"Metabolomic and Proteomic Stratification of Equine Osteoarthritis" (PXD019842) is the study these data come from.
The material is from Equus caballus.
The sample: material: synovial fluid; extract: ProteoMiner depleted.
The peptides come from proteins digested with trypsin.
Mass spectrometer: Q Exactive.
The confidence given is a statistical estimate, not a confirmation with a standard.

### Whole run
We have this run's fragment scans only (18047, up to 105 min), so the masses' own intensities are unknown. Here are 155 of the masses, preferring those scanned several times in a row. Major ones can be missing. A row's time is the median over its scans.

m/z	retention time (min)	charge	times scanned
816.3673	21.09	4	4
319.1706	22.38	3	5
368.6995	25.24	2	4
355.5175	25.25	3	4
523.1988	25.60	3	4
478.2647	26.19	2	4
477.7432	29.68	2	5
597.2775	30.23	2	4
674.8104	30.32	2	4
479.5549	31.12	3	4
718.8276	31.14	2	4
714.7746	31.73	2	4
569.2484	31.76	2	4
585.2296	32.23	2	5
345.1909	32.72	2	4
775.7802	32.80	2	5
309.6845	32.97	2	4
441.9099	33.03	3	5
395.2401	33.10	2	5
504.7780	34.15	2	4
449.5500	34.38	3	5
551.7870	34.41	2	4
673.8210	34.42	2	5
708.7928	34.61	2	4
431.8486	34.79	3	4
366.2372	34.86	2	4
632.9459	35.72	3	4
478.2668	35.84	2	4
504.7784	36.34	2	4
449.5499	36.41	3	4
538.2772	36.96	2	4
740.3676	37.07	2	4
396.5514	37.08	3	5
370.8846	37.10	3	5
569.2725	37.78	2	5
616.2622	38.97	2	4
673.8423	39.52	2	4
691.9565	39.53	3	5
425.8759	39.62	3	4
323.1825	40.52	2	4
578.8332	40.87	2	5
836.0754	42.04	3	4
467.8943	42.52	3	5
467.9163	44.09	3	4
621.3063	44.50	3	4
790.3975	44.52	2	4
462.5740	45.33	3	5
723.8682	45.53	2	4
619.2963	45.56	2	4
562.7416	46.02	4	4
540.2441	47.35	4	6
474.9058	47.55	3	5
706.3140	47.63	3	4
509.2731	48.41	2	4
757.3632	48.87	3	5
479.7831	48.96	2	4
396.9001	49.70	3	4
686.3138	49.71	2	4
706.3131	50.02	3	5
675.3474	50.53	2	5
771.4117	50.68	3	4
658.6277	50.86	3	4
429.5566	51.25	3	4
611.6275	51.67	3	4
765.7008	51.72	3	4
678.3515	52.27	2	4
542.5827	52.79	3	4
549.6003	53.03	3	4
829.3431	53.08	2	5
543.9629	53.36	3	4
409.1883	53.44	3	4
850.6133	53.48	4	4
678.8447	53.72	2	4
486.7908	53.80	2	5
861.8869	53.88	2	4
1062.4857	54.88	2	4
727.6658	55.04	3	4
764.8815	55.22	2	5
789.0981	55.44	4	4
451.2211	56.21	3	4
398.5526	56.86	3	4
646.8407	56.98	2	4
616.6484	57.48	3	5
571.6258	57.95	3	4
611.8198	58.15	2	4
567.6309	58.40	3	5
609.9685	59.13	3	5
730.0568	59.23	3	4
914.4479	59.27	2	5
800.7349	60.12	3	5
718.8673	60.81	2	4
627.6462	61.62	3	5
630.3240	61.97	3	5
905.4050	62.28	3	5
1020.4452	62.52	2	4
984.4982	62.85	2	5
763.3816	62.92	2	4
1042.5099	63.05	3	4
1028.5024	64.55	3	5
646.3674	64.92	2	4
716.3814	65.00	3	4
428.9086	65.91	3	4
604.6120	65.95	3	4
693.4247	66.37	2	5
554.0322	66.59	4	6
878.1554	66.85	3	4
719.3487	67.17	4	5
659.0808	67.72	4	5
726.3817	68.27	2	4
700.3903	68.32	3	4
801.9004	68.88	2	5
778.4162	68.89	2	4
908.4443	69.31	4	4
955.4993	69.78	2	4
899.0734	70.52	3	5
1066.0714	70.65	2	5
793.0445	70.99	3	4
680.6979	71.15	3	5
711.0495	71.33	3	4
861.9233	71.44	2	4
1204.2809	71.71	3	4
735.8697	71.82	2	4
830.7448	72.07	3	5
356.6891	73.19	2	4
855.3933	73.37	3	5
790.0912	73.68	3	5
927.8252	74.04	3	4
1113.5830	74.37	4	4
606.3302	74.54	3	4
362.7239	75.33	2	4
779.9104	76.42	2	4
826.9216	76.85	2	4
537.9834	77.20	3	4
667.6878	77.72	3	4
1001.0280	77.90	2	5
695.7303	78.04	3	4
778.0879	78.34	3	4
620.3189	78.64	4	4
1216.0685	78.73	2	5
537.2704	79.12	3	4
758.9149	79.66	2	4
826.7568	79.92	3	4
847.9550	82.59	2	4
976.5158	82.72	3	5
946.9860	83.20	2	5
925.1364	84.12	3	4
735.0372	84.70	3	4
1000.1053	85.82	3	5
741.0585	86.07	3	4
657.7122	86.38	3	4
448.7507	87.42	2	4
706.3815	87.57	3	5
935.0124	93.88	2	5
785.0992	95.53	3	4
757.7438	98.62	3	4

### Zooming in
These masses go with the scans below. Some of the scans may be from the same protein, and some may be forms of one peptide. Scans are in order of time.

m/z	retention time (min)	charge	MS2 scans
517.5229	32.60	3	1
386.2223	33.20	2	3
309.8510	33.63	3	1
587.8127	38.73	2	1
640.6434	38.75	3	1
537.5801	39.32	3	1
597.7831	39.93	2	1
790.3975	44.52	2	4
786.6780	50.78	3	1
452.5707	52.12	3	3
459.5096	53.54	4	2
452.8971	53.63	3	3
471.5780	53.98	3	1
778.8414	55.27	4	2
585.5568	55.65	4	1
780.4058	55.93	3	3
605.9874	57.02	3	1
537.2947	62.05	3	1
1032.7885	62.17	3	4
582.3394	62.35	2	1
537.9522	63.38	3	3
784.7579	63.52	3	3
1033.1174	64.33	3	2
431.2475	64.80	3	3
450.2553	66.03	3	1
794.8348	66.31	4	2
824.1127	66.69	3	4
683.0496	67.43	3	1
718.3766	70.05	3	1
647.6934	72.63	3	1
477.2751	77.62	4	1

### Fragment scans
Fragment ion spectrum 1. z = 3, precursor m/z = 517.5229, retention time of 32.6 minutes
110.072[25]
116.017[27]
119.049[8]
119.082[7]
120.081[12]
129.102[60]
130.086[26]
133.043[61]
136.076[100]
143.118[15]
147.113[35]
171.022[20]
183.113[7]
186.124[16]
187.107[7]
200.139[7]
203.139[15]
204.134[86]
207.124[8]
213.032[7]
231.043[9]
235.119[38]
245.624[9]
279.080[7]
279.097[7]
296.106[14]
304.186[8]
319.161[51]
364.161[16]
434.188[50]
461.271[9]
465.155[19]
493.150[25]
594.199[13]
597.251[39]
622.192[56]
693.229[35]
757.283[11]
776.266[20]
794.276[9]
Proposed sequence: C(pyrocam)DPHEATC(cam)YDDGK 0.70
Source protein: Fibronectin (FN1, Q28377), if the peptide is right
Fragment annotation: 110.072: imm. H; 116.017: a1; 129.102: y1-H2O; 130.086: y1-NH3; 133.043: imm. C(cam); 136.076: imm. Y; 147.113: y1; 186.124: y2-H2O; 187.107: y2-NH3; 204.134: y2; 207.124: internal PH-CO; 231.043: a2; 235.119: internal PH; 279.097: internal YD; 319.161: y3; 364.161: internal PHE; 434.188: y4; 465.155: a4; 493.150: b4; 594.199: a5; 597.251: y5; 622.192: b5; 693.229: b6; 757.283: y6; 776.266: b7-H2O; 794.276: b7

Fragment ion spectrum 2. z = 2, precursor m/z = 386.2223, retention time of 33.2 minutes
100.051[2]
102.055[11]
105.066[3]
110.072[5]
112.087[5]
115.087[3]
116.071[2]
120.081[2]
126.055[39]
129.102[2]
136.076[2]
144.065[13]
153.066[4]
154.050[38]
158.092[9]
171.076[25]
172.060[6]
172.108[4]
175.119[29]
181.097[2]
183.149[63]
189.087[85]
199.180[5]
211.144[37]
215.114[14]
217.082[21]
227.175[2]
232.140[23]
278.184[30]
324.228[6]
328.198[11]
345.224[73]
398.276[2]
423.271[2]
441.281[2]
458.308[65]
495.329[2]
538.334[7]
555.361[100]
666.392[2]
Proposed sequence: SEPLIGR 0.99
Source protein: Fibronectin (FN1, Q28377)
Fragment annotation: 102.055: imm. E; 112.087: imm. R-NH3; 158.092: y1-NH3; 175.119: y1; 183.149: internal PL-CO; 189.087: a2; 199.180: internal LI-CO; 211.144: internal PL; 215.114: y2-NH3; 217.082: b2; 227.175: internal LI; 232.140: y2; 278.184: y5++; 324.228: internal PLI; 328.198: y3-NH3; 345.224: y3; 441.281: y4-NH3; 458.308: y4; 538.334: y5-NH3; 555.361: y5; 666.392: y6-H2O

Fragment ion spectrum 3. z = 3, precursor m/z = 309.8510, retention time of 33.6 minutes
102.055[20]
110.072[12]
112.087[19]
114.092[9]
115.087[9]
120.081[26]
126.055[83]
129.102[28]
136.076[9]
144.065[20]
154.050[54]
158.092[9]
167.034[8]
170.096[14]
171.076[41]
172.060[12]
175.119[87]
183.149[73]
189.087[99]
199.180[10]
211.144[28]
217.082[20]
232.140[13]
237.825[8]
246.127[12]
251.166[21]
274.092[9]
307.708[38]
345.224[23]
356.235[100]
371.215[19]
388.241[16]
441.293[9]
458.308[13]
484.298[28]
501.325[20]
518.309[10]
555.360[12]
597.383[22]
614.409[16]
Against scan 2, this peptide measures about 156.10 Da heavier. Recurring here: that scan's b2 and y1. Moved by the same mass, divided by the ion's charge: that scan's y2 to 388.241 (y3 here), y3 to 501.325 (y4 here), y4 to 614.409 (y5 here), y5++ to 356.235 (y6++ here).
Proposed sequence: SEPLIGRR 0.99
Source protein: Fibronectin (FN1, Q28377)
Fragment annotation: 102.055: imm. E; 112.087: imm. R-NH3; 158.092: y1-NH3; 175.119: y1; 183.149: internal PL-CO; 189.087: a2; 211.144: internal PL; 217.082: b2; 237.825: y6+++; 251.166: y4++; 307.708: y5++; 356.235: y6++; 371.215: y3-NH3; 388.241: y3; 484.298: y4-NH3; 501.325: y4; 597.383: y5-NH3; 614.409: y5

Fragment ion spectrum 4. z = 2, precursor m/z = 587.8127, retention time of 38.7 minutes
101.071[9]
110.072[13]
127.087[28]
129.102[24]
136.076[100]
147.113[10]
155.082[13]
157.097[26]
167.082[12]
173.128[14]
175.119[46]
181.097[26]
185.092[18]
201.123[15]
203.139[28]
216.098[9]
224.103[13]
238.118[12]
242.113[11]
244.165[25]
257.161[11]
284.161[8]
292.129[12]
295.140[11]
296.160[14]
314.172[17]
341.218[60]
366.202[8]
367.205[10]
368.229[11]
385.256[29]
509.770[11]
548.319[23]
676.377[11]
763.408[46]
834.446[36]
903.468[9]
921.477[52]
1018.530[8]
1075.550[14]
Proposed sequence: VGPSASQYPLR 0.99
Source protein: Fibronectin (FN1, Q28377)
Fragment annotation: 101.071: imm. Q; 127.087: internal GP-CO; 129.102: a2; 136.076: imm. Y; 155.082: internal GP; 157.097: b2; 167.082: internal PS-H2O; 175.119: y1; 185.092: internal PS; 216.098: internal SQ; 224.103: internal GPS-H2O; 242.113: internal GPS; 292.129: internal QY; 368.229: y3-NH3; 385.256: y3; 509.770: y9++; 548.319: y4; 676.377: y5; 763.408: y6; 834.446: y7; 903.468: y8-H2O; 921.477: y8; 1018.530: y9; 1075.550: y10

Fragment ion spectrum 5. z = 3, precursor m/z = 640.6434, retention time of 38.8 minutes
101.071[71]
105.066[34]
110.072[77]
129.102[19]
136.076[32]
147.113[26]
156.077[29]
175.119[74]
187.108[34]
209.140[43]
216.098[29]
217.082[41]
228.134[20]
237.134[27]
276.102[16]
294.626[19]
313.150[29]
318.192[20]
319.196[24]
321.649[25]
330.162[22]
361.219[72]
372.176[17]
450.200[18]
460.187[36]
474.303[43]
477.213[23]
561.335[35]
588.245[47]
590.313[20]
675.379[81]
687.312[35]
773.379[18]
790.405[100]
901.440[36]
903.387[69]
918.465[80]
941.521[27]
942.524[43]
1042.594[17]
Proposed sequence: PSQM(ox)QVTDVQDNSISVR 0.90 / P(ox)SQMQVTDVQDNSISVR 0.05
Too few site-determining ions to place the modification firmly.
Source protein: Fibronectin (FN1, Q28377)
Fragment annotation (best match): 101.071: imm. Q; 175.119: y1; 187.108: internal SV; 216.098: internal SQ; 217.082: internal TD; 228.134: internal QV; 276.102: internal QM(ox); 313.150: b3; 361.219: y3; 460.187: b4; 474.303: y4; 561.335: y5; 588.245: b5; 675.379: y6; 687.312: b6; 773.379: y7-NH3; 790.405: y7; 901.440: y8-NH3; 903.387: b8; 918.465: y8

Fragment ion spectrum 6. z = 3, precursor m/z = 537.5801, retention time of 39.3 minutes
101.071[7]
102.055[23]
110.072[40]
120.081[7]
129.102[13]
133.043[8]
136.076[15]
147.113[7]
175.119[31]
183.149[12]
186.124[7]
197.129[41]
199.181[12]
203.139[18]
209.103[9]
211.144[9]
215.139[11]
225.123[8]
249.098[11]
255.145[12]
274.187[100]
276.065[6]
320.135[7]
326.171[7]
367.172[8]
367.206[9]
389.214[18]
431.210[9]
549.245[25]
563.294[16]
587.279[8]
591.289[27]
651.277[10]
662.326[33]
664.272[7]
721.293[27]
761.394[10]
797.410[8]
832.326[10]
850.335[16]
Proposed sequence: (pyro)-QLTQHAVEGDC(cam)DVR 0.99
Source protein: Alpha-2-HS-glycoprotein (AHSG, A0A5F5Q0V8)
Fragment annotation: 101.071: imm. Q; 102.055: imm. E; 110.072: imm. H; 133.043: imm. C(cam); 175.119: y1; 197.129: a2; 209.103: internal HA; 215.139: internal LT; 225.123: b2; 274.187: y2; 276.065: internal DC(cam); 326.171: b3; 367.172: internal TQH; 389.214: y3; 549.245: y4; 563.294: a5; 591.289: b5; 662.326: b6; 664.272: y5; 721.293: y6; 761.394: b7; 832.326: y7-H2O; 850.335: y7

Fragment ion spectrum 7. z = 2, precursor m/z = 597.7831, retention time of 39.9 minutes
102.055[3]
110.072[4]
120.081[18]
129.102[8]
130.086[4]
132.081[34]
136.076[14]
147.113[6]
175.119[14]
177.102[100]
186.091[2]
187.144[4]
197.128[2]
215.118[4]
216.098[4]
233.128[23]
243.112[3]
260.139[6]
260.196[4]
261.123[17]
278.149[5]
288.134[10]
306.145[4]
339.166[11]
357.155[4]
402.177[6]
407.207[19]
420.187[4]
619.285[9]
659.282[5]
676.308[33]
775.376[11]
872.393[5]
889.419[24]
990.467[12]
Proposed sequence: (cam)-FTNVGPDTMR 0.85
Source protein: Fibronectin (FN1, Q28377)
Fragment annotation: 120.081: imm. F; 175.119: y1; 177.102: a1; 216.098: internal TN; 278.149: a2; 288.134: b2-H2O; 306.145: b2; 402.177: b3-H2O; 407.207: y3; 420.187: b3; 619.285: y5; 659.282: y6-NH3; 676.308: y6; 775.376: y7; 990.467: y9

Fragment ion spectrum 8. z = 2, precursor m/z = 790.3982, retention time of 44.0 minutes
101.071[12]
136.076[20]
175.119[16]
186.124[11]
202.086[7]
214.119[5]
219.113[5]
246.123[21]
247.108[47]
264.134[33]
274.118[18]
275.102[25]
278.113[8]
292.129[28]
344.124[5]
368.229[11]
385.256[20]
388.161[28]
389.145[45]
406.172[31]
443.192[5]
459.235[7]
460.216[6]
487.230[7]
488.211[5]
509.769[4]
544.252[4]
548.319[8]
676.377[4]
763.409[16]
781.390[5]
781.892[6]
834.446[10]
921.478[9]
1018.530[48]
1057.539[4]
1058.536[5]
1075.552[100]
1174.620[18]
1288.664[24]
Compared with scan 4, the neutral mass is about 405.17 Da heavier. Shared peaks include scan 4's y4, y5, y6, y7, y8, y9, y9++ and y10.
Proposed sequence: QYNVGPSASQYPLR 0.99
Source protein: Fibronectin (FN1, Q28377)
Fragment annotation: 101.071: a1; 136.076: imm. Y; 175.119: y1; 186.124: internal NV-CO; 214.119: internal NV; 264.134: a2; 274.118: b2-H2O; 275.102: b2-NH3; 278.113: internal YN; 292.129: b2; 368.229: y3-NH3; 385.256: y3; 388.161: b3-H2O; 389.145: b3-NH3; 406.172: b3; 487.230: b4-H2O; 488.211: b4-NH3; 509.769: y9++; 544.252: b5-H2O; 548.319: y4; 676.377: y5; 763.409: y6; 781.390: precursor-H2O++; 781.892: precursor-H2O++ iso1; 834.446: y7; 921.478: y8; 1018.530: y9; 1057.539: y10-H2O; 1058.536: y10-H2O iso1; 1075.552: y10; 1174.620: y11; 1288.664: y12

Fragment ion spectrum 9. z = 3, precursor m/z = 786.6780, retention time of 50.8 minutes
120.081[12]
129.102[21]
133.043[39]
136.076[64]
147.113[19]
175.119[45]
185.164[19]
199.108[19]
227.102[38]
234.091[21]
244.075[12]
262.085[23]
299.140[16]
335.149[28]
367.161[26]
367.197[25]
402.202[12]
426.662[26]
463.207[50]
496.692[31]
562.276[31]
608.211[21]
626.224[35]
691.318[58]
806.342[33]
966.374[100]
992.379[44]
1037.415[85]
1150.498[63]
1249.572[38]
Proposed sequence: C(cam)TYSNPEGTVVLAC(cam)DEVQC(cam)R 0.99
Source protein: Carboxypeptidase N subunit 2 (CPN2, A0A9L0SFU2)
Fragment annotation: 133.043: a1; 136.076: imm. Y; 175.119: y1; 199.108: internal PE-CO; 227.102: internal PE; 234.091: a2; 244.075: b2-H2O; 262.085: b2; 335.149: y2; 463.207: y3; 562.276: y4; 608.211: b5-H2O; 626.224: b5; 691.318: y5; 806.342: y6; 966.374: y7; 992.379: b9-H2O; 1037.415: y8; 1150.498: y9; 1249.572: y10

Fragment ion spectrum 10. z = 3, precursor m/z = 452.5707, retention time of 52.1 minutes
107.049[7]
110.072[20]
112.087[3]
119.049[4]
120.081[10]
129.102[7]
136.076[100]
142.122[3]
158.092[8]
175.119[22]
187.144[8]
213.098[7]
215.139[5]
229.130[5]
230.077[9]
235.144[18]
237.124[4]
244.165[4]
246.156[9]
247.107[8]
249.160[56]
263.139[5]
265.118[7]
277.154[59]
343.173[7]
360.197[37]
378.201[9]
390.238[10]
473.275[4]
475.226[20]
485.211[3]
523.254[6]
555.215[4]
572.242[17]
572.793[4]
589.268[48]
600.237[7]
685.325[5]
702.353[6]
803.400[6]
Proposed sequence: IYLYTLNDNAR 0.99
Source protein: Fibronectin (FN1, Q28377)
Fragment annotation: 112.087: imm. R-NH3; 136.076: imm. Y; 158.092: y1-NH3; 175.119: y1; 187.144: internal TL-CO; 215.139: internal TL; 229.130: y2-NH3; 230.077: internal ND; 237.124: internal YT-CO; 246.156: y2; 247.107: internal YT-H2O; 249.160: a2; 265.118: internal YT; 277.154: b2; 343.173: y3-NH3; 360.197: y3; 378.201: internal LYT; 390.238: b3; 475.226: y4; 572.242: y5-NH3; 589.268: y5; 685.325: y6-NH3; 702.353: y6; 803.400: y7

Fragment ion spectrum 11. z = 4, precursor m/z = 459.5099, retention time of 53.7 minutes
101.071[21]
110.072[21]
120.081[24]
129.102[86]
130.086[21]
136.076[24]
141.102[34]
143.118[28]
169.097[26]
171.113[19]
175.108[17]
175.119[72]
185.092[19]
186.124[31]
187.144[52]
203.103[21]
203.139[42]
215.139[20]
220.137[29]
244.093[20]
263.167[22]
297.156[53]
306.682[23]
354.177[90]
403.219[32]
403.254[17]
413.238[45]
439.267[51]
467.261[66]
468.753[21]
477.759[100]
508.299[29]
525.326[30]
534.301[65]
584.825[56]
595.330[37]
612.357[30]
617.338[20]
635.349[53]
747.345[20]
Proposed sequence: PAQGIVTTLENVSPPRR 0.99
Source protein: Fibronectin (FN1, Q28377)
Fragment annotation: 101.071: imm. Q; 141.102: a2; 143.118: internal GI-CO; 169.097: b2; 171.113: internal GI; 175.108: internal TT-CO; 175.119: y1; 185.092: internal SP; 187.144: internal TL-CO; 203.103: internal TT; 215.139: internal TL; 244.093: internal EN; 263.167: y4++; 297.156: b3; 306.682: y5++; 354.177: b4; 413.238: y7++; 439.267: a5; 467.261: b5; 468.753: y8-H2O++; 477.759: y8++; 508.299: y4-NH3; 525.326: y4; 534.301: y9++; 584.825: y10++; 595.330: y5-NH3; 612.357: y5; 635.349: y11++

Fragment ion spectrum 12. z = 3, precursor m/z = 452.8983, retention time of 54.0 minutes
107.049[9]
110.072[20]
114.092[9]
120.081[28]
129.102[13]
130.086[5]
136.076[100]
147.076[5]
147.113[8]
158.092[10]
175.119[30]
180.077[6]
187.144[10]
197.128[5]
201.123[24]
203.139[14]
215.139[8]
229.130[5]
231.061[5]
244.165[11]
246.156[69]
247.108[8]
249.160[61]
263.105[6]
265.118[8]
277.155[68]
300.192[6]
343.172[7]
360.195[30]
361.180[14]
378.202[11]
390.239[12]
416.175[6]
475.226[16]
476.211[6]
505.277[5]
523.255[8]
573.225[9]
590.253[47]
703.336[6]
Against scan 10, the neutral mass is about 0.98 Da heavier. The peaks in common include that scan's b2, b3, y1 and y2. Moved by the same mass: scan 10's y3 to 361.180, y4 to 476.211, y5 to 590.253, y6 to 703.336.
Proposed sequence: IYLYTLNDN(deam)AR 0.70 / IYLYTLN(deam)DNAR 0.30
Too few site-determining ions to place the modification firmly.
Source protein: Fibronectin (FN1, Q28377)
Fragment annotation (best match): 136.076: imm. Y; 158.092: y1-NH3; 175.119: y1; 187.144: internal TL-CO; 197.128: internal TL-H2O; 215.139: internal TL; 229.130: y2-NH3; 231.061: internal DN(deam); 246.156: y2; 247.108: internal YT-H2O; 249.160: a2; 265.118: internal YT; 277.155: b2; 343.172: y3-H2O; 361.180: y3; 378.202: internal LYT; 390.239: b3; 475.226: y8-H2O++; 476.211: y4; 573.225: y5-NH3; 590.253: y5; 703.336: y6

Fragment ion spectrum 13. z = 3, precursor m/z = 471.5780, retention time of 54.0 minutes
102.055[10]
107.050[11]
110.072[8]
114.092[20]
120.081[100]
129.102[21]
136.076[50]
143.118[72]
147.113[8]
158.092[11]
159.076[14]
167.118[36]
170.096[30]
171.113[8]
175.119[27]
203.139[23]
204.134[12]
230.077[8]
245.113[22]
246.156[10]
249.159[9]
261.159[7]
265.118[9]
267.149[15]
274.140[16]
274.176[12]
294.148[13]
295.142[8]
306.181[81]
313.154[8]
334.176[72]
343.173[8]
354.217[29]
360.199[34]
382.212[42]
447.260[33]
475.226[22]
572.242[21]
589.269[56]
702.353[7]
Compared with scan 10, this peptide measures about 57.02 Da heavier. Recurring here: scan 10's y1, y2, y3, y4, y5 and y6. Moved by the same mass: that scan's b2 to 334.176, b3 to 447.260.
Proposed sequence: (cam)-IYLYTLNDNAR 0.85
Source protein: Fibronectin (FN1, Q28377)
Fragment annotation: 136.076: imm. Y; 143.118: a1; 158.092: y1-NH3; 171.113: b1; 175.119: y1; 230.077: internal ND; 246.156: y2; 265.118: internal YT; 306.181: a2; 334.176: b2; 343.173: y3-NH3; 360.199: y3; 447.260: b3; 475.226: y4; 572.242: y5-NH3; 589.269: y5; 702.353: y6

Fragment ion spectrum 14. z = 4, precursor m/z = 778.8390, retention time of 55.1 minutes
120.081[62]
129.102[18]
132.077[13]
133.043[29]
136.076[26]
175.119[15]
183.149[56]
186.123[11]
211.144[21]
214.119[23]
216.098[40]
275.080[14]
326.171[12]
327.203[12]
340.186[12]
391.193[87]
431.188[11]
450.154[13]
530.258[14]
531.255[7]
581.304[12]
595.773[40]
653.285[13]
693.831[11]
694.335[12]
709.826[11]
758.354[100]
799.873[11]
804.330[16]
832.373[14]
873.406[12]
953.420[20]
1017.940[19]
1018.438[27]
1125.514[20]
Proposed sequence: TNTNVNC(cam)PIEC(cam)FM(ox)PLDVQADRDDSRE 0.90
Source protein: Fibronectin (FN1, Q28377)
Fragment annotation: 120.081: imm. F; 133.043: imm. C(cam); 183.149: internal PI-CO; 186.123: internal NV-CO; 211.144: internal PI; 214.119: internal NV; 216.098: b2; 275.080: internal NC(cam); 326.171: internal PLD; 340.186: internal PIE; 391.193: y3; 431.188: b4; 530.258: b5; 595.773: y10++; 653.285: y11++; 709.826: y12++; 758.354: y13++; 804.330: b7

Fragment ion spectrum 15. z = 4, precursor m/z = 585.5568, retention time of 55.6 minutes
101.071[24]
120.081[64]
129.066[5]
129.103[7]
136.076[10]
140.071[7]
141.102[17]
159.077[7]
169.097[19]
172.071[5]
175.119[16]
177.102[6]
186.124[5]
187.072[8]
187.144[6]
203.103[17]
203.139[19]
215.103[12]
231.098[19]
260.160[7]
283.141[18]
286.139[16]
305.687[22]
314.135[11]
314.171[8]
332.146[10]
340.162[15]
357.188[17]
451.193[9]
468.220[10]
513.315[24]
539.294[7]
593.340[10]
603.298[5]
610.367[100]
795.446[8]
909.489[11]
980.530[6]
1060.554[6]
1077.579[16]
Proposed sequence: TETITGFQVDAVPANGQPPIQR 0.90
Source protein: Fibronectin (FN1, Q28377)
Fragment annotation: 101.071: imm. Q; 120.081: imm. F; 141.102: internal PA-CO; 159.077: internal TG; 169.097: internal PA; 172.071: internal NG; 175.119: y1; 187.072: internal DA; 203.103: a2; 215.103: internal VD; 231.098: b2; 283.141: internal PAN; 286.139: internal VDA; 305.687: y5++; 314.135: b3-H2O; 332.146: b3; 340.162: internal PANG; 468.220: internal PANGQ; 513.315: y4; 539.294: y10++; 593.340: y5-NH3; 603.298: b6; 610.367: y5; 795.446: y7; 909.489: y8; 980.530: y9; 1060.554: y10-NH3; 1077.579: y10

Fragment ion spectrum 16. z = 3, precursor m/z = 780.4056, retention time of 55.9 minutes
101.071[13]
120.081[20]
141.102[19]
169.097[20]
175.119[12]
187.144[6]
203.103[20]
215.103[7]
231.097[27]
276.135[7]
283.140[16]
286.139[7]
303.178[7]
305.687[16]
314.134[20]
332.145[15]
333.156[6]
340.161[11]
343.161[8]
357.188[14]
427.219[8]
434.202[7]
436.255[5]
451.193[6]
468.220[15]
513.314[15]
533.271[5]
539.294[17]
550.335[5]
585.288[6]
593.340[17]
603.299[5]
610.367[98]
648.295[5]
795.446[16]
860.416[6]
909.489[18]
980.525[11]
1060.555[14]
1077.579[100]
Same neutral mass as scan 15, in a different charge state and at about the same time. The peaks in common include scan 15's y4, y5, y5++, y7, y8, y9, y10 and y10++.
Proposed sequence: TETITGFQVDAVPANGQPPIQR 0.99
Source protein: Fibronectin (FN1, Q28377)
Fragment annotation: 101.071: imm. Q; 120.081: imm. F; 141.102: internal PA-CO; 169.097: internal PA; 175.119: y1; 203.103: a2; 215.103: internal VD; 231.097: b2; 276.135: internal FQ; 283.140: internal PAN; 286.139: internal VDA; 303.178: y2; 305.687: y5++; 314.134: b3-H2O; 332.145: b3; 333.156: internal GFQ; 340.161: internal PANG; 343.161: internal QVD; 427.219: b4-H2O; 434.202: internal TGFQ; 436.255: internal QPPI; 468.220: internal PANGQ; 513.314: y4; 539.294: y10++; 585.288: b6-H2O; 593.340: y5-NH3; 603.299: b6; 610.367: y5; 795.446: y7; 860.416: b8-H2O; 909.489: y8; 980.525: y9; 1060.555: y10-NH3; 1077.579: y10

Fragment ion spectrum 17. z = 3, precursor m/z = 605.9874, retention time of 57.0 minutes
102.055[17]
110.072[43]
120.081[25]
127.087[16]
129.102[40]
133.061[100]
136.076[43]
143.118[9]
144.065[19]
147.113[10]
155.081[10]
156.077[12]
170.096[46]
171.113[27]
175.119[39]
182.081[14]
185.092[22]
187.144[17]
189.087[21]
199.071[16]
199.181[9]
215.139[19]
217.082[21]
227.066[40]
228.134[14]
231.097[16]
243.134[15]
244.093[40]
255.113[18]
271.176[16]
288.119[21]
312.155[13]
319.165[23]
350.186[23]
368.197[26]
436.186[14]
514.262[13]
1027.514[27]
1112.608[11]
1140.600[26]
Proposed sequence: DTLTSRPAQGIVTTLEN 0.90
Source protein: Fibronectin (FN1, Q28377)
Fragment annotation: 102.055: imm. E; 133.061: y1; 189.087: a2; 199.071: b2-H2O; 217.082: b2; 244.093: y2-H2O; 312.155: b3-H2O; 514.262: b10++; 1027.514: b10; 1112.608: a11; 1140.600: b11

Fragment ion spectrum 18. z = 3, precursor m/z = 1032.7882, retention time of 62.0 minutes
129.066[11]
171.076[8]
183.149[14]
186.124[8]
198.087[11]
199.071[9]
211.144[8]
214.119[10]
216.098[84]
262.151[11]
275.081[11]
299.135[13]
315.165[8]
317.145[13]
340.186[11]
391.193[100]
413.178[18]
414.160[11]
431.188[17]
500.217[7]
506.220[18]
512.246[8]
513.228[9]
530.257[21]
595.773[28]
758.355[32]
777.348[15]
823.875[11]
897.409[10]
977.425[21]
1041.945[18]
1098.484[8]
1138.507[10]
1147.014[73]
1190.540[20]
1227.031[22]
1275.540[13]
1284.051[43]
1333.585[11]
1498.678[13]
Compared with scan 14, this peptide measures about 15.98 Da lighter. Recurring here: that scan's b2, b4, b5, y3, y10++ and y13++.
Proposed sequence: TNTNVNC(cam)PIEC(cam)FMPLDVQADRDDSRE 0.99
Source protein: Fibronectin (FN1, Q28377)
Fragment annotation: 183.149: internal PI-CO; 186.124: internal NV-CO; 198.087: b2-H2O; 199.071: b2-NH3; 211.144: internal PI; 214.119: internal NV; 216.098: b2; 275.081: internal NC(cam); 299.135: b3-H2O; 315.165: internal TNV; 317.145: b3; 340.186: internal PIE; 391.193: y3; 413.178: b4-H2O; 414.160: b4-NH3; 431.188: b4; 500.217: internal C(cam)PIE; 506.220: y4; 512.246: b5-H2O; 513.228: b5-NH3; 530.257: b5; 595.773: y10++; 758.355: y13++; 777.348: y6; 823.875: y14++; 897.409: y15++; 977.425: y16++; 1041.945: y17++; 1098.484: y18++; 1138.507: y19-NH3++; 1147.014: y19++; 1190.540: y10; 1227.031: y20++; 1275.540: y21-NH3++; 1284.051: y21++; 1333.585: y22++; 1498.678: y13-NH3

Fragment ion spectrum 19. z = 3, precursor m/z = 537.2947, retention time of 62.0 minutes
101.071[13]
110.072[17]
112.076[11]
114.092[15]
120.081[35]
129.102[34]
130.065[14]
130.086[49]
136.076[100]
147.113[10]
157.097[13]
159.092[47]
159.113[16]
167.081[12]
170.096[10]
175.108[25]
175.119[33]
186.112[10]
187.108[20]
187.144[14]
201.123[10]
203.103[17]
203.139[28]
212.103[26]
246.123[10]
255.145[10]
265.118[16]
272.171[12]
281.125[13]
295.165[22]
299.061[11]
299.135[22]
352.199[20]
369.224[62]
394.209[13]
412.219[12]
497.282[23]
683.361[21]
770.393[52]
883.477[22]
Proposed sequence: TTPNSLLISWQPPR 0.99
Source protein: Fibronectin (FN1, Q28377)
Fragment annotation: 101.071: imm. Q; 159.092: imm. W; 175.108: a2; 175.119: y1; 203.103: b2; 255.145: y2-NH3; 272.171: y2; 281.125: internal PNS-H2O; 299.135: internal PNS; 352.199: y3-NH3; 369.224: y3; 412.219: internal PNSL; 497.282: y4; 683.361: y5; 770.393: y6; 883.477: y7

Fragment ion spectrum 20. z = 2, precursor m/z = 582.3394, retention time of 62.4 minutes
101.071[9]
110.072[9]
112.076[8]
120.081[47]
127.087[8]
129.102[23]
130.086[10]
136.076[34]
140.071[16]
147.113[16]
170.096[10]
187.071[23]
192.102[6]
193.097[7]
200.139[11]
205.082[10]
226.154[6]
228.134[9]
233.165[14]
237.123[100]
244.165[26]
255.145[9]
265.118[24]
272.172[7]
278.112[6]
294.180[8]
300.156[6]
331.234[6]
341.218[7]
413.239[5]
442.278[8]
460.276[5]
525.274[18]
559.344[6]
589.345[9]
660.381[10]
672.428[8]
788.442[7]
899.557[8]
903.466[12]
Proposed sequence: TYNIIVEALK 0.99
Source protein: Fibronectin (FN1, Q28377)
Fragment annotation: 129.102: y1-H2O; 130.086: y1-NH3; 136.076: imm. Y; 147.113: y1; 237.123: a2; 265.118: b2; 300.156: internal VEA; 331.234: y3; 341.218: internal NII; 413.239: internal IVEA; 460.276: y4; 559.344: y5; 672.428: y6; 899.557: y8

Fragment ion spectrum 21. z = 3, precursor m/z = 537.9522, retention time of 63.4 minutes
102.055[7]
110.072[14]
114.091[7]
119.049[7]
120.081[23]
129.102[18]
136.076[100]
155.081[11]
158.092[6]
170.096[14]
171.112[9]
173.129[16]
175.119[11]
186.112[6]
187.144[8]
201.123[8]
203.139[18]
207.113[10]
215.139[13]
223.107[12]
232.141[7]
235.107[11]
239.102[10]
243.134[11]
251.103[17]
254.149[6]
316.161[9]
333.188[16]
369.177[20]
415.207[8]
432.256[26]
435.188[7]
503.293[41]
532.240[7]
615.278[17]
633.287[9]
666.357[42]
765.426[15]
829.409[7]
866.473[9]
Proposed sequence: PGVDYTITVYAVTGR 0.99
Source protein: Fibronectin (FN1, Q28377)
Fragment annotation: 136.076: imm. Y; 155.081: b2; 158.092: y1-NH3; 171.112: internal AV; 173.129: internal TV-CO; 175.119: y1; 187.144: internal TI-CO; 201.123: internal TV; 207.113: internal YA-CO; 215.139: internal TI; 232.141: y2; 235.107: internal YA; 254.149: b3; 316.161: y3-NH3; 333.188: y3; 369.177: b4; 432.256: y4; 435.188: internal GVDY; 503.293: y5; 532.240: b5; 615.278: b6-H2O; 633.287: b6; 666.357: y6; 765.426: y7; 829.409: b8-H2O; 866.473: y8

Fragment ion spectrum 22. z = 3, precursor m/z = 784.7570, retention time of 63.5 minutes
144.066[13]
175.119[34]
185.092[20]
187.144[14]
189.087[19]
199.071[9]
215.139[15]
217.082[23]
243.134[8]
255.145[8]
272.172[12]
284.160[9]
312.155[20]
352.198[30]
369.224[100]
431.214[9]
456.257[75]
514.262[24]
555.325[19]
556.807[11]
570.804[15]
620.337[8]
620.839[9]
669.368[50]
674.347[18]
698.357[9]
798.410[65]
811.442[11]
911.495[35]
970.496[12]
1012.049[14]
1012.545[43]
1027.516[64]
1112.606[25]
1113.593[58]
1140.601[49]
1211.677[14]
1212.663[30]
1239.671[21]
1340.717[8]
Compared with scan 17, the neutral mass is about 536.31 Da heavier. Recurring here: scan 17's b2, b10, b10++ and b11. Shifted by that mass: that scan's y1 to 669.368 (y6 here).
Proposed sequence: DTLTSRPAQGIVTTLENVSPPR 0.99
Source protein: Fibronectin (FN1, Q28377)
Fragment annotation: 175.119: y1; 185.092: internal SP; 187.144: internal TL-CO; 189.087: a2; 199.071: b2-H2O; 215.139: internal TL; 217.082: b2; 243.134: internal LE; 255.145: y2-NH3; 272.172: y2; 284.160: internal VSP; 312.155: b3-H2O; 352.198: y3-NH3; 369.224: y3; 431.214: b4; 456.257: y4; 514.262: b10++; 555.325: y5; 570.804: b11++; 620.337: b12++; 620.839: b12++ iso1; 669.368: y6; 674.347: b6; 798.410: y7; 911.495: y8; 970.496: b9; 1012.049: y19++; 1012.545: y9; 1027.516: b10; 1112.606: a11; 1113.593: y10; 1140.601: b11; 1211.677: a12; 1212.663: y11; 1239.671: b12; 1340.717: b13

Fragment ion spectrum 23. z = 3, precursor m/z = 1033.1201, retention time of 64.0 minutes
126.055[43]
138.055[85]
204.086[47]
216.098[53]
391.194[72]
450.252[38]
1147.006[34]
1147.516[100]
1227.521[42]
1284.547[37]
Proposed sequence: TNTNVNC(cam)PIEC(cam)FMPLDVQ(deam)ADRDDSRE 0.35 / TNTNVN(deam)C(cam)PIEC(cam)FMPLDVQADRDDSRE 0.10 / TNTNVNC(cam)PIEC(cam)FMPLDVQADRDDSRE selected as M+1 0.05
Source protein: Fibronectin (FN1, Q28377), if the peptide is right
Fragment annotation (best match): 216.098: b2; 391.194: y3; 1147.516: y19++; 1227.521: y20++; 1284.547: y21++

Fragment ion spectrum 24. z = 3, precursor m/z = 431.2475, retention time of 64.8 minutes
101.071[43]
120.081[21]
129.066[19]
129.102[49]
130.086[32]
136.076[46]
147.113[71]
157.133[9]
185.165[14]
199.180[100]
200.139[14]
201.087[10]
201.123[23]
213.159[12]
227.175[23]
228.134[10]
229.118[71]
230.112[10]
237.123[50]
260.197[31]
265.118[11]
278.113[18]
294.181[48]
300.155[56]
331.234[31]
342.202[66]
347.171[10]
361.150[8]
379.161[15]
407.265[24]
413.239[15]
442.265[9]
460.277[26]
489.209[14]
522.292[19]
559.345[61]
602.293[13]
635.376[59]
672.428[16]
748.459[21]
Compared with scan 20, the neutral mass is about 128.06 Da heavier. Shared peaks include that scan's y1, y3, y4, y5 and y6.
Proposed sequence: GATYNIIVEALK 0.99
Source protein: Fibronectin (FN1, Q28377)
Fragment annotation: 101.071: a2; 129.066: b2; 129.102: y1-H2O; 130.086: y1-NH3; 136.076: imm. Y; 147.113: y1; 230.112: b3; 260.197: y2; 300.155: internal VEA; 331.234: y3; 342.202: internal IVE; 361.150: internal TYN-H2O; 379.161: internal TYN; 413.239: internal IVEA; 442.265: y4-H2O; 460.277: y4; 489.209: b5-H2O; 559.345: y5; 602.293: b6-H2O; 672.428: y6

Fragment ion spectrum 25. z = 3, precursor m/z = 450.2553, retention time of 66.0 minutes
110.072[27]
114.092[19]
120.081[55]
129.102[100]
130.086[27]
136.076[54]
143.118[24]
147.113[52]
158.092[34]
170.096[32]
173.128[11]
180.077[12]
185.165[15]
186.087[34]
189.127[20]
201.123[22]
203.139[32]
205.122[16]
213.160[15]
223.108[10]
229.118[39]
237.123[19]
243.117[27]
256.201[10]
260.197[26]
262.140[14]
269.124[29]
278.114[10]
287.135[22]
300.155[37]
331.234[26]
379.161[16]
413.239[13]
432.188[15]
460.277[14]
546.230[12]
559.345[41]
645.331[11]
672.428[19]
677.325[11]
Against scan 24, this peptide measures about 57.02 Da heavier. Recurring here: that scan's y1, y2, y3, y4, y5 and y6. Shifted by that mass: that scan's b2 to 186.087, b3 to 287.135.
Proposed sequence: (cam)-GATYNIIVEALK 0.70
Source protein: Fibronectin (FN1, Q28377), if the peptide is right
Fragment annotation: 129.102: y1-H2O; 130.086: y1-NH3; 136.076: imm. Y; 147.113: y1; 158.092: a2; 185.165: internal IV-CO; 186.087: b2; 201.123: internal VE-CO; 213.160: internal IV; 229.118: internal VE; 260.197: y2; 269.124: b3-H2O; 278.114: internal YN; 287.135: b3; 300.155: internal VEA; 331.234: y3; 379.161: internal TYN; 413.239: internal IVEA; 432.188: b4-H2O; 460.277: y4; 546.230: b5-H2O; 559.345: y5; 672.428: y6; 677.325: b6

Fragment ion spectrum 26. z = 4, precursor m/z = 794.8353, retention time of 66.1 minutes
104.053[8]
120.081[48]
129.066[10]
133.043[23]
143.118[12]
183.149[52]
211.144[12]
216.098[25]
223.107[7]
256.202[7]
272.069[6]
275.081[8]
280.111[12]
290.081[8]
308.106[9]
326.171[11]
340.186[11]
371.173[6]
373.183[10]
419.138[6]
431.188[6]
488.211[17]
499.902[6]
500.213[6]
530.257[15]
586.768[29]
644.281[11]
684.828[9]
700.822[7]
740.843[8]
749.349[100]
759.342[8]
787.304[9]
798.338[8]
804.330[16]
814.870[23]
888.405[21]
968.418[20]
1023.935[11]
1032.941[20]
Relative to scan 18, the neutral mass is about 79.97 Da heavier. The peaks in common include scan 18's b2, b4 and b5. Moved by the same mass, divided by the ion's charge: scan 18's y13++ to 798.338.
Proposed sequence: TNTNVNC(cam)PIEC(cam)FMPLDVQADRDDS(ph)RE 0.98
Source protein: Fibronectin (FN1, Q28377)
Fragment annotation: 104.053: imm. M; 120.081: imm. F; 133.043: imm. C(cam); 183.149: internal PI-CO; 211.144: internal PI; 216.098: b2; 272.069: internal EC(cam)-H2O; 275.081: internal NC(cam); 280.111: internal C(cam)F-CO; 290.081: internal EC(cam); 308.106: internal C(cam)F; 326.171: internal PLD; 340.186: internal PIE; 371.173: internal C(cam)PI; 373.183: y3-H3PO4; 431.188: b4; 488.211: y4-H3PO4; 500.213: y12+++; 530.257: b5; 586.768: y10-H3PO4++; 644.281: y11-H3PO4++; 700.822: y12-H3PO4++; 749.349: y13-H3PO4++; 759.342: y6-H3PO4; 787.304: b7-NH3; 798.338: y13++; 804.330: b7; 814.870: y14-H3PO4++; 888.405: y15-H3PO4++; 968.418: y16-H3PO4++; 1032.941: y17-H3PO4++

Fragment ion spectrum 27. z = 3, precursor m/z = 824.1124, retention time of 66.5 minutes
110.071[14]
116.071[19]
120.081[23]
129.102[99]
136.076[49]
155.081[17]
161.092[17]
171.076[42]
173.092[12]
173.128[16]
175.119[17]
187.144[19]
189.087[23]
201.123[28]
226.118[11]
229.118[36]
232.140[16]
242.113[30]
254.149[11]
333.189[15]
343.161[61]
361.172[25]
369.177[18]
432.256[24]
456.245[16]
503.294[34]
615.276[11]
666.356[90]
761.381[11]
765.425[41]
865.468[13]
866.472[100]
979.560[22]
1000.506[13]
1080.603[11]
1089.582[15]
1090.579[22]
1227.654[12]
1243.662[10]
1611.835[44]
Against scan 21, this peptide measures about 858.48 Da heavier. The peaks in common include that scan's y1, y2, y3, y4, y5, y6, y7 and y8. Shifted by that mass: that scan's b4 to 1227.654 (b13 here).
Proposed sequence: STATISGLKPGVDYTITVYAVTGR 0.99
Source protein: Fibronectin (FN1, Q28377)
Fragment annotation: 136.076: imm. Y; 155.081: internal PG; 161.092: a2; 171.076: b2-H2O; 173.092: internal TA; 173.128: internal IS-CO; 175.119: y1; 189.087: b2; 201.123: internal IS; 232.140: y2; 242.113: b3-H2O; 254.149: internal PGV; 333.189: y3; 343.161: b4-H2O; 361.172: b4; 369.177: internal PGVD; 432.256: y4; 456.245: b5-H2O; 503.294: y5; 666.356: y6; 765.425: y7; 866.472: y8; 979.560: y9; 1080.603: y10; 1227.654: b13; 1243.662: y11; 1611.835: y15

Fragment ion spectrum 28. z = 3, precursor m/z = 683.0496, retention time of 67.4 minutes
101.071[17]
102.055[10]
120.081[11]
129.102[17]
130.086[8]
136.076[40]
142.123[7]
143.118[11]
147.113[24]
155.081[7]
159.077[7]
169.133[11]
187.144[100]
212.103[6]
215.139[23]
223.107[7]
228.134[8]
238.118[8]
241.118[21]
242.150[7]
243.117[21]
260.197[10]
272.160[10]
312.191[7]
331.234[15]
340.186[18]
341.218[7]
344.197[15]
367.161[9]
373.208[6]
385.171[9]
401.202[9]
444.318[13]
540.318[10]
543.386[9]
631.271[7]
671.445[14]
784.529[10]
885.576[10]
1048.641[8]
Proposed sequence: TITGLEPGTEYTIQVIAIK 0.99
Source protein: Fibronectin (FN1, Q28377)
Fragment annotation: 101.071: imm. Q; 102.055: imm. E; 129.102: y1-H2O; 130.086: y1-NH3; 136.076: imm. Y; 147.113: y1; 155.081: internal PG; 159.077: internal TG; 187.144: a2; 215.139: b2; 228.134: internal QV; 242.150: internal IQ; 260.197: y2; 272.160: internal ITG; 331.234: y3; 340.186: internal LEP; 341.218: internal IQV; 373.208: b4; 385.171: internal EPGT; 401.202: internal TGLE; 444.318: y4; 543.386: y5; 671.445: y6; 784.529: y7; 885.576: y8; 1048.641: y9

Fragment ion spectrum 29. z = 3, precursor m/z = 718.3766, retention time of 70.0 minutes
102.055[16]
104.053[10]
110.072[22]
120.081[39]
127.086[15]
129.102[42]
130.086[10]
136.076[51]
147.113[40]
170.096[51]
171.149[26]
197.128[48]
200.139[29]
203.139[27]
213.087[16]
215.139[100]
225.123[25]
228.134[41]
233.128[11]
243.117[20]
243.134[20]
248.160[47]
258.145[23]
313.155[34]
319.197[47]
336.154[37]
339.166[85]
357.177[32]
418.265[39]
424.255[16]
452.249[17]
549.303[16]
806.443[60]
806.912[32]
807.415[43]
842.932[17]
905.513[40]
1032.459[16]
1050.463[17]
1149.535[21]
Proposed sequence: EINLAPDSTSVVVSGLMVATK and a sodium ion in place of a proton (+21.982 Da), position not fixed by the fragments 0.90
Source protein: Fibronectin (FN1, Q28377)
Fragment annotation: 102.055: a1; 104.053: imm. M; 129.102: y1-H2O; 130.086: y1-NH3; 147.113: y1; 200.139: internal IN-CO; 215.139: a2; 225.123: b2-H2O; 228.134: internal IN; 243.134: b2; 248.160: y2; 258.145: internal SGL; 319.197: y3; 339.166: b3-H2O; 357.177: b3; 418.265: y4; 452.249: b4-H2O; 549.303: y5; 806.443: y8; 806.912: y16++; 807.415: y16++ iso1; 905.513: y9; 1032.459: b10-H2O; 1050.463: b10; 1149.535: b11

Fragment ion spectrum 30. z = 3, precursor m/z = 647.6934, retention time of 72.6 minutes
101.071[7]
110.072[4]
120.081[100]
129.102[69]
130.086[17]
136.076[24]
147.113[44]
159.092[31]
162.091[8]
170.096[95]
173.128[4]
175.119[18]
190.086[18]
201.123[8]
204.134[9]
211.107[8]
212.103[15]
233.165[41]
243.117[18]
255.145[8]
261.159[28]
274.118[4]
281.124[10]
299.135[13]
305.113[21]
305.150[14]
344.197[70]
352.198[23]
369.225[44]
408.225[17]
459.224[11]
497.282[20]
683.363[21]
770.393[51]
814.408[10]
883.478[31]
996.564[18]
Relative to scan 19, the neutral mass is about 331.20 Da heavier. Shared peaks include scan 19's y1, y3, y4, y5, y6 and y7.
Proposed sequence: FLATTPNSLLISWQPPR 0.99
Source protein: Fibronectin (FN1, Q28377)
Fragment annotation: 101.071: imm. Q; 120.081: imm. F; 159.092: imm. W; 173.128: internal SL-CO; 175.119: y1; 201.123: internal SL; 212.103: internal PN; 233.165: a2; 255.145: y2-NH3; 261.159: b2; 274.118: internal SW; 281.124: internal PNS-H2O; 299.135: internal PNS; 352.198: y3-NH3; 369.225: y3; 497.282: y4; 683.363: y5; 770.393: y6; 814.408: b8-H2O; 883.478: y7; 996.564: y8

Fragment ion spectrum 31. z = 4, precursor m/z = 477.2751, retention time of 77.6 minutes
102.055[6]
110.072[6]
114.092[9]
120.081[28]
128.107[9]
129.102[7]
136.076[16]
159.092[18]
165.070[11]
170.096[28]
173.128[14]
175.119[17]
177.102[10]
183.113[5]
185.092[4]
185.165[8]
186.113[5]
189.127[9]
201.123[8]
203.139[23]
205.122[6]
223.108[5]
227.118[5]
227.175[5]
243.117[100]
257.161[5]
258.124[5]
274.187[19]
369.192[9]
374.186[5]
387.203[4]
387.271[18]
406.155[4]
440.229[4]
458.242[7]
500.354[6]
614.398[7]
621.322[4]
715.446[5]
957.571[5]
Proposed sequence: VTWAPPPSIELTNLLVR 0.99
Source protein: Fibronectin (FN1, Q28377)
Fragment annotation: 102.055: imm. E; 159.092: imm. W; 173.128: a2; 175.119: y1; 183.113: b2-H2O; 201.123: b2; 257.161: y2-NH3; 274.187: y2; 369.192: b3-H2O; 387.203: b3; 387.271: y3; 440.229: b4-H2O; 458.242: b4; 500.354: y4; 614.398: y5; 621.322: internal PPPSIE; 715.446: y6; 957.571: y8

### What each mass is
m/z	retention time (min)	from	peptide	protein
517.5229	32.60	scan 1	C(pyrocam)DPHEATC(cam)YDDGK (uncertain)	FN1, if the peptide is right
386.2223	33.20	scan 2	SEPLIGR	FN1
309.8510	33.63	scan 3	SEPLIGRR	FN1
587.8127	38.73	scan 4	VGPSASQYPLR	FN1
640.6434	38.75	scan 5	PSQM(ox)QVTDVQDNSISVR (site uncertain)	FN1
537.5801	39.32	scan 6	(pyro)-QLTQHAVEGDC(cam)DVR	AHSG
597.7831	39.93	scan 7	(cam)-FTNVGPDTMR	FN1
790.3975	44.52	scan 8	QYNVGPSASQYPLR	FN1
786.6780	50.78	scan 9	C(cam)TYSNPEGTVVLAC(cam)DEVQC(cam)R	CPN2
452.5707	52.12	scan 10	IYLYTLNDNAR	FN1
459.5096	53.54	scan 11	PAQGIVTTLENVSPPRR	FN1
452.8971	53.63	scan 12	IYLYTLNDN(deam)AR (site uncertain)	FN1
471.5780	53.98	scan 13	(cam)-IYLYTLNDNAR	FN1
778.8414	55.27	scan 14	TNTNVNC(cam)PIEC(cam)FM(ox)PLDVQADRDDSRE	FN1
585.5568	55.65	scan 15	TETITGFQVDAVPANGQPPIQR	FN1
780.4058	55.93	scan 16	TETITGFQVDAVPANGQPPIQR	FN1
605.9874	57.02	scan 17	DTLTSRPAQGIVTTLEN	FN1
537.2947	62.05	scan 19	TTPNSLLISWQPPR	FN1
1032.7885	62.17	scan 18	TNTNVNC(cam)PIEC(cam)FMPLDVQADRDDSRE	FN1
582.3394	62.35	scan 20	TYNIIVEALK	FN1
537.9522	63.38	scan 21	PGVDYTITVYAVTGR	FN1
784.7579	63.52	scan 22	DTLTSRPAQGIVTTLENVSPPR	FN1
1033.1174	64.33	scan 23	TNTNVNC(cam)PIEC(cam)FMPLDVQ(deam)ADRDDSRE (only a guess)	FN1, if the peptide is right
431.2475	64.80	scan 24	GATYNIIVEALK	FN1
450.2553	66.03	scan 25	(cam)-GATYNIIVEALK (uncertain)	FN1, if the peptide is right
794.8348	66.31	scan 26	TNTNVNC(cam)PIEC(cam)FMPLDVQADRDDS(ph)RE	FN1
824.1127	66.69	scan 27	STATISGLKPGVDYTITVYAVTGR	FN1
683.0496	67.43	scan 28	TITGLEPGTEYTIQVIAIK	FN1
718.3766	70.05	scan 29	EINLAPDSTSVVVSGLMVATK with a sodium ion in place of a proton (+21.982 Da); the site is not settled	FN1
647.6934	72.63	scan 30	FLATTPNSLLISWQPPR	FN1
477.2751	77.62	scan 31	VTWAPPPSIELTNLLVR	FN1

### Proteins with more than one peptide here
- Scans 2, 3, 4, 5, 7, 8, 10, 11, 12, 13, 14, 15, 16, 17, 18, 19, 20, 21, 22, 24, 26, 27, 28, 29, 30 and 31: 21 peptides of Fibronectin (FN1, Q28377). These scans cover residues 1041-1054, 1366-1392, 1592-1615, 1636-1652, 1858-1878, 1888-1910, 1929-1950, 1972-1982, 2002-2018, 2050-2068, 2073-2080, 2256-2267 and 2452-2477 of its 2477 residues. Scans 1, 23 and 25 may belong here too.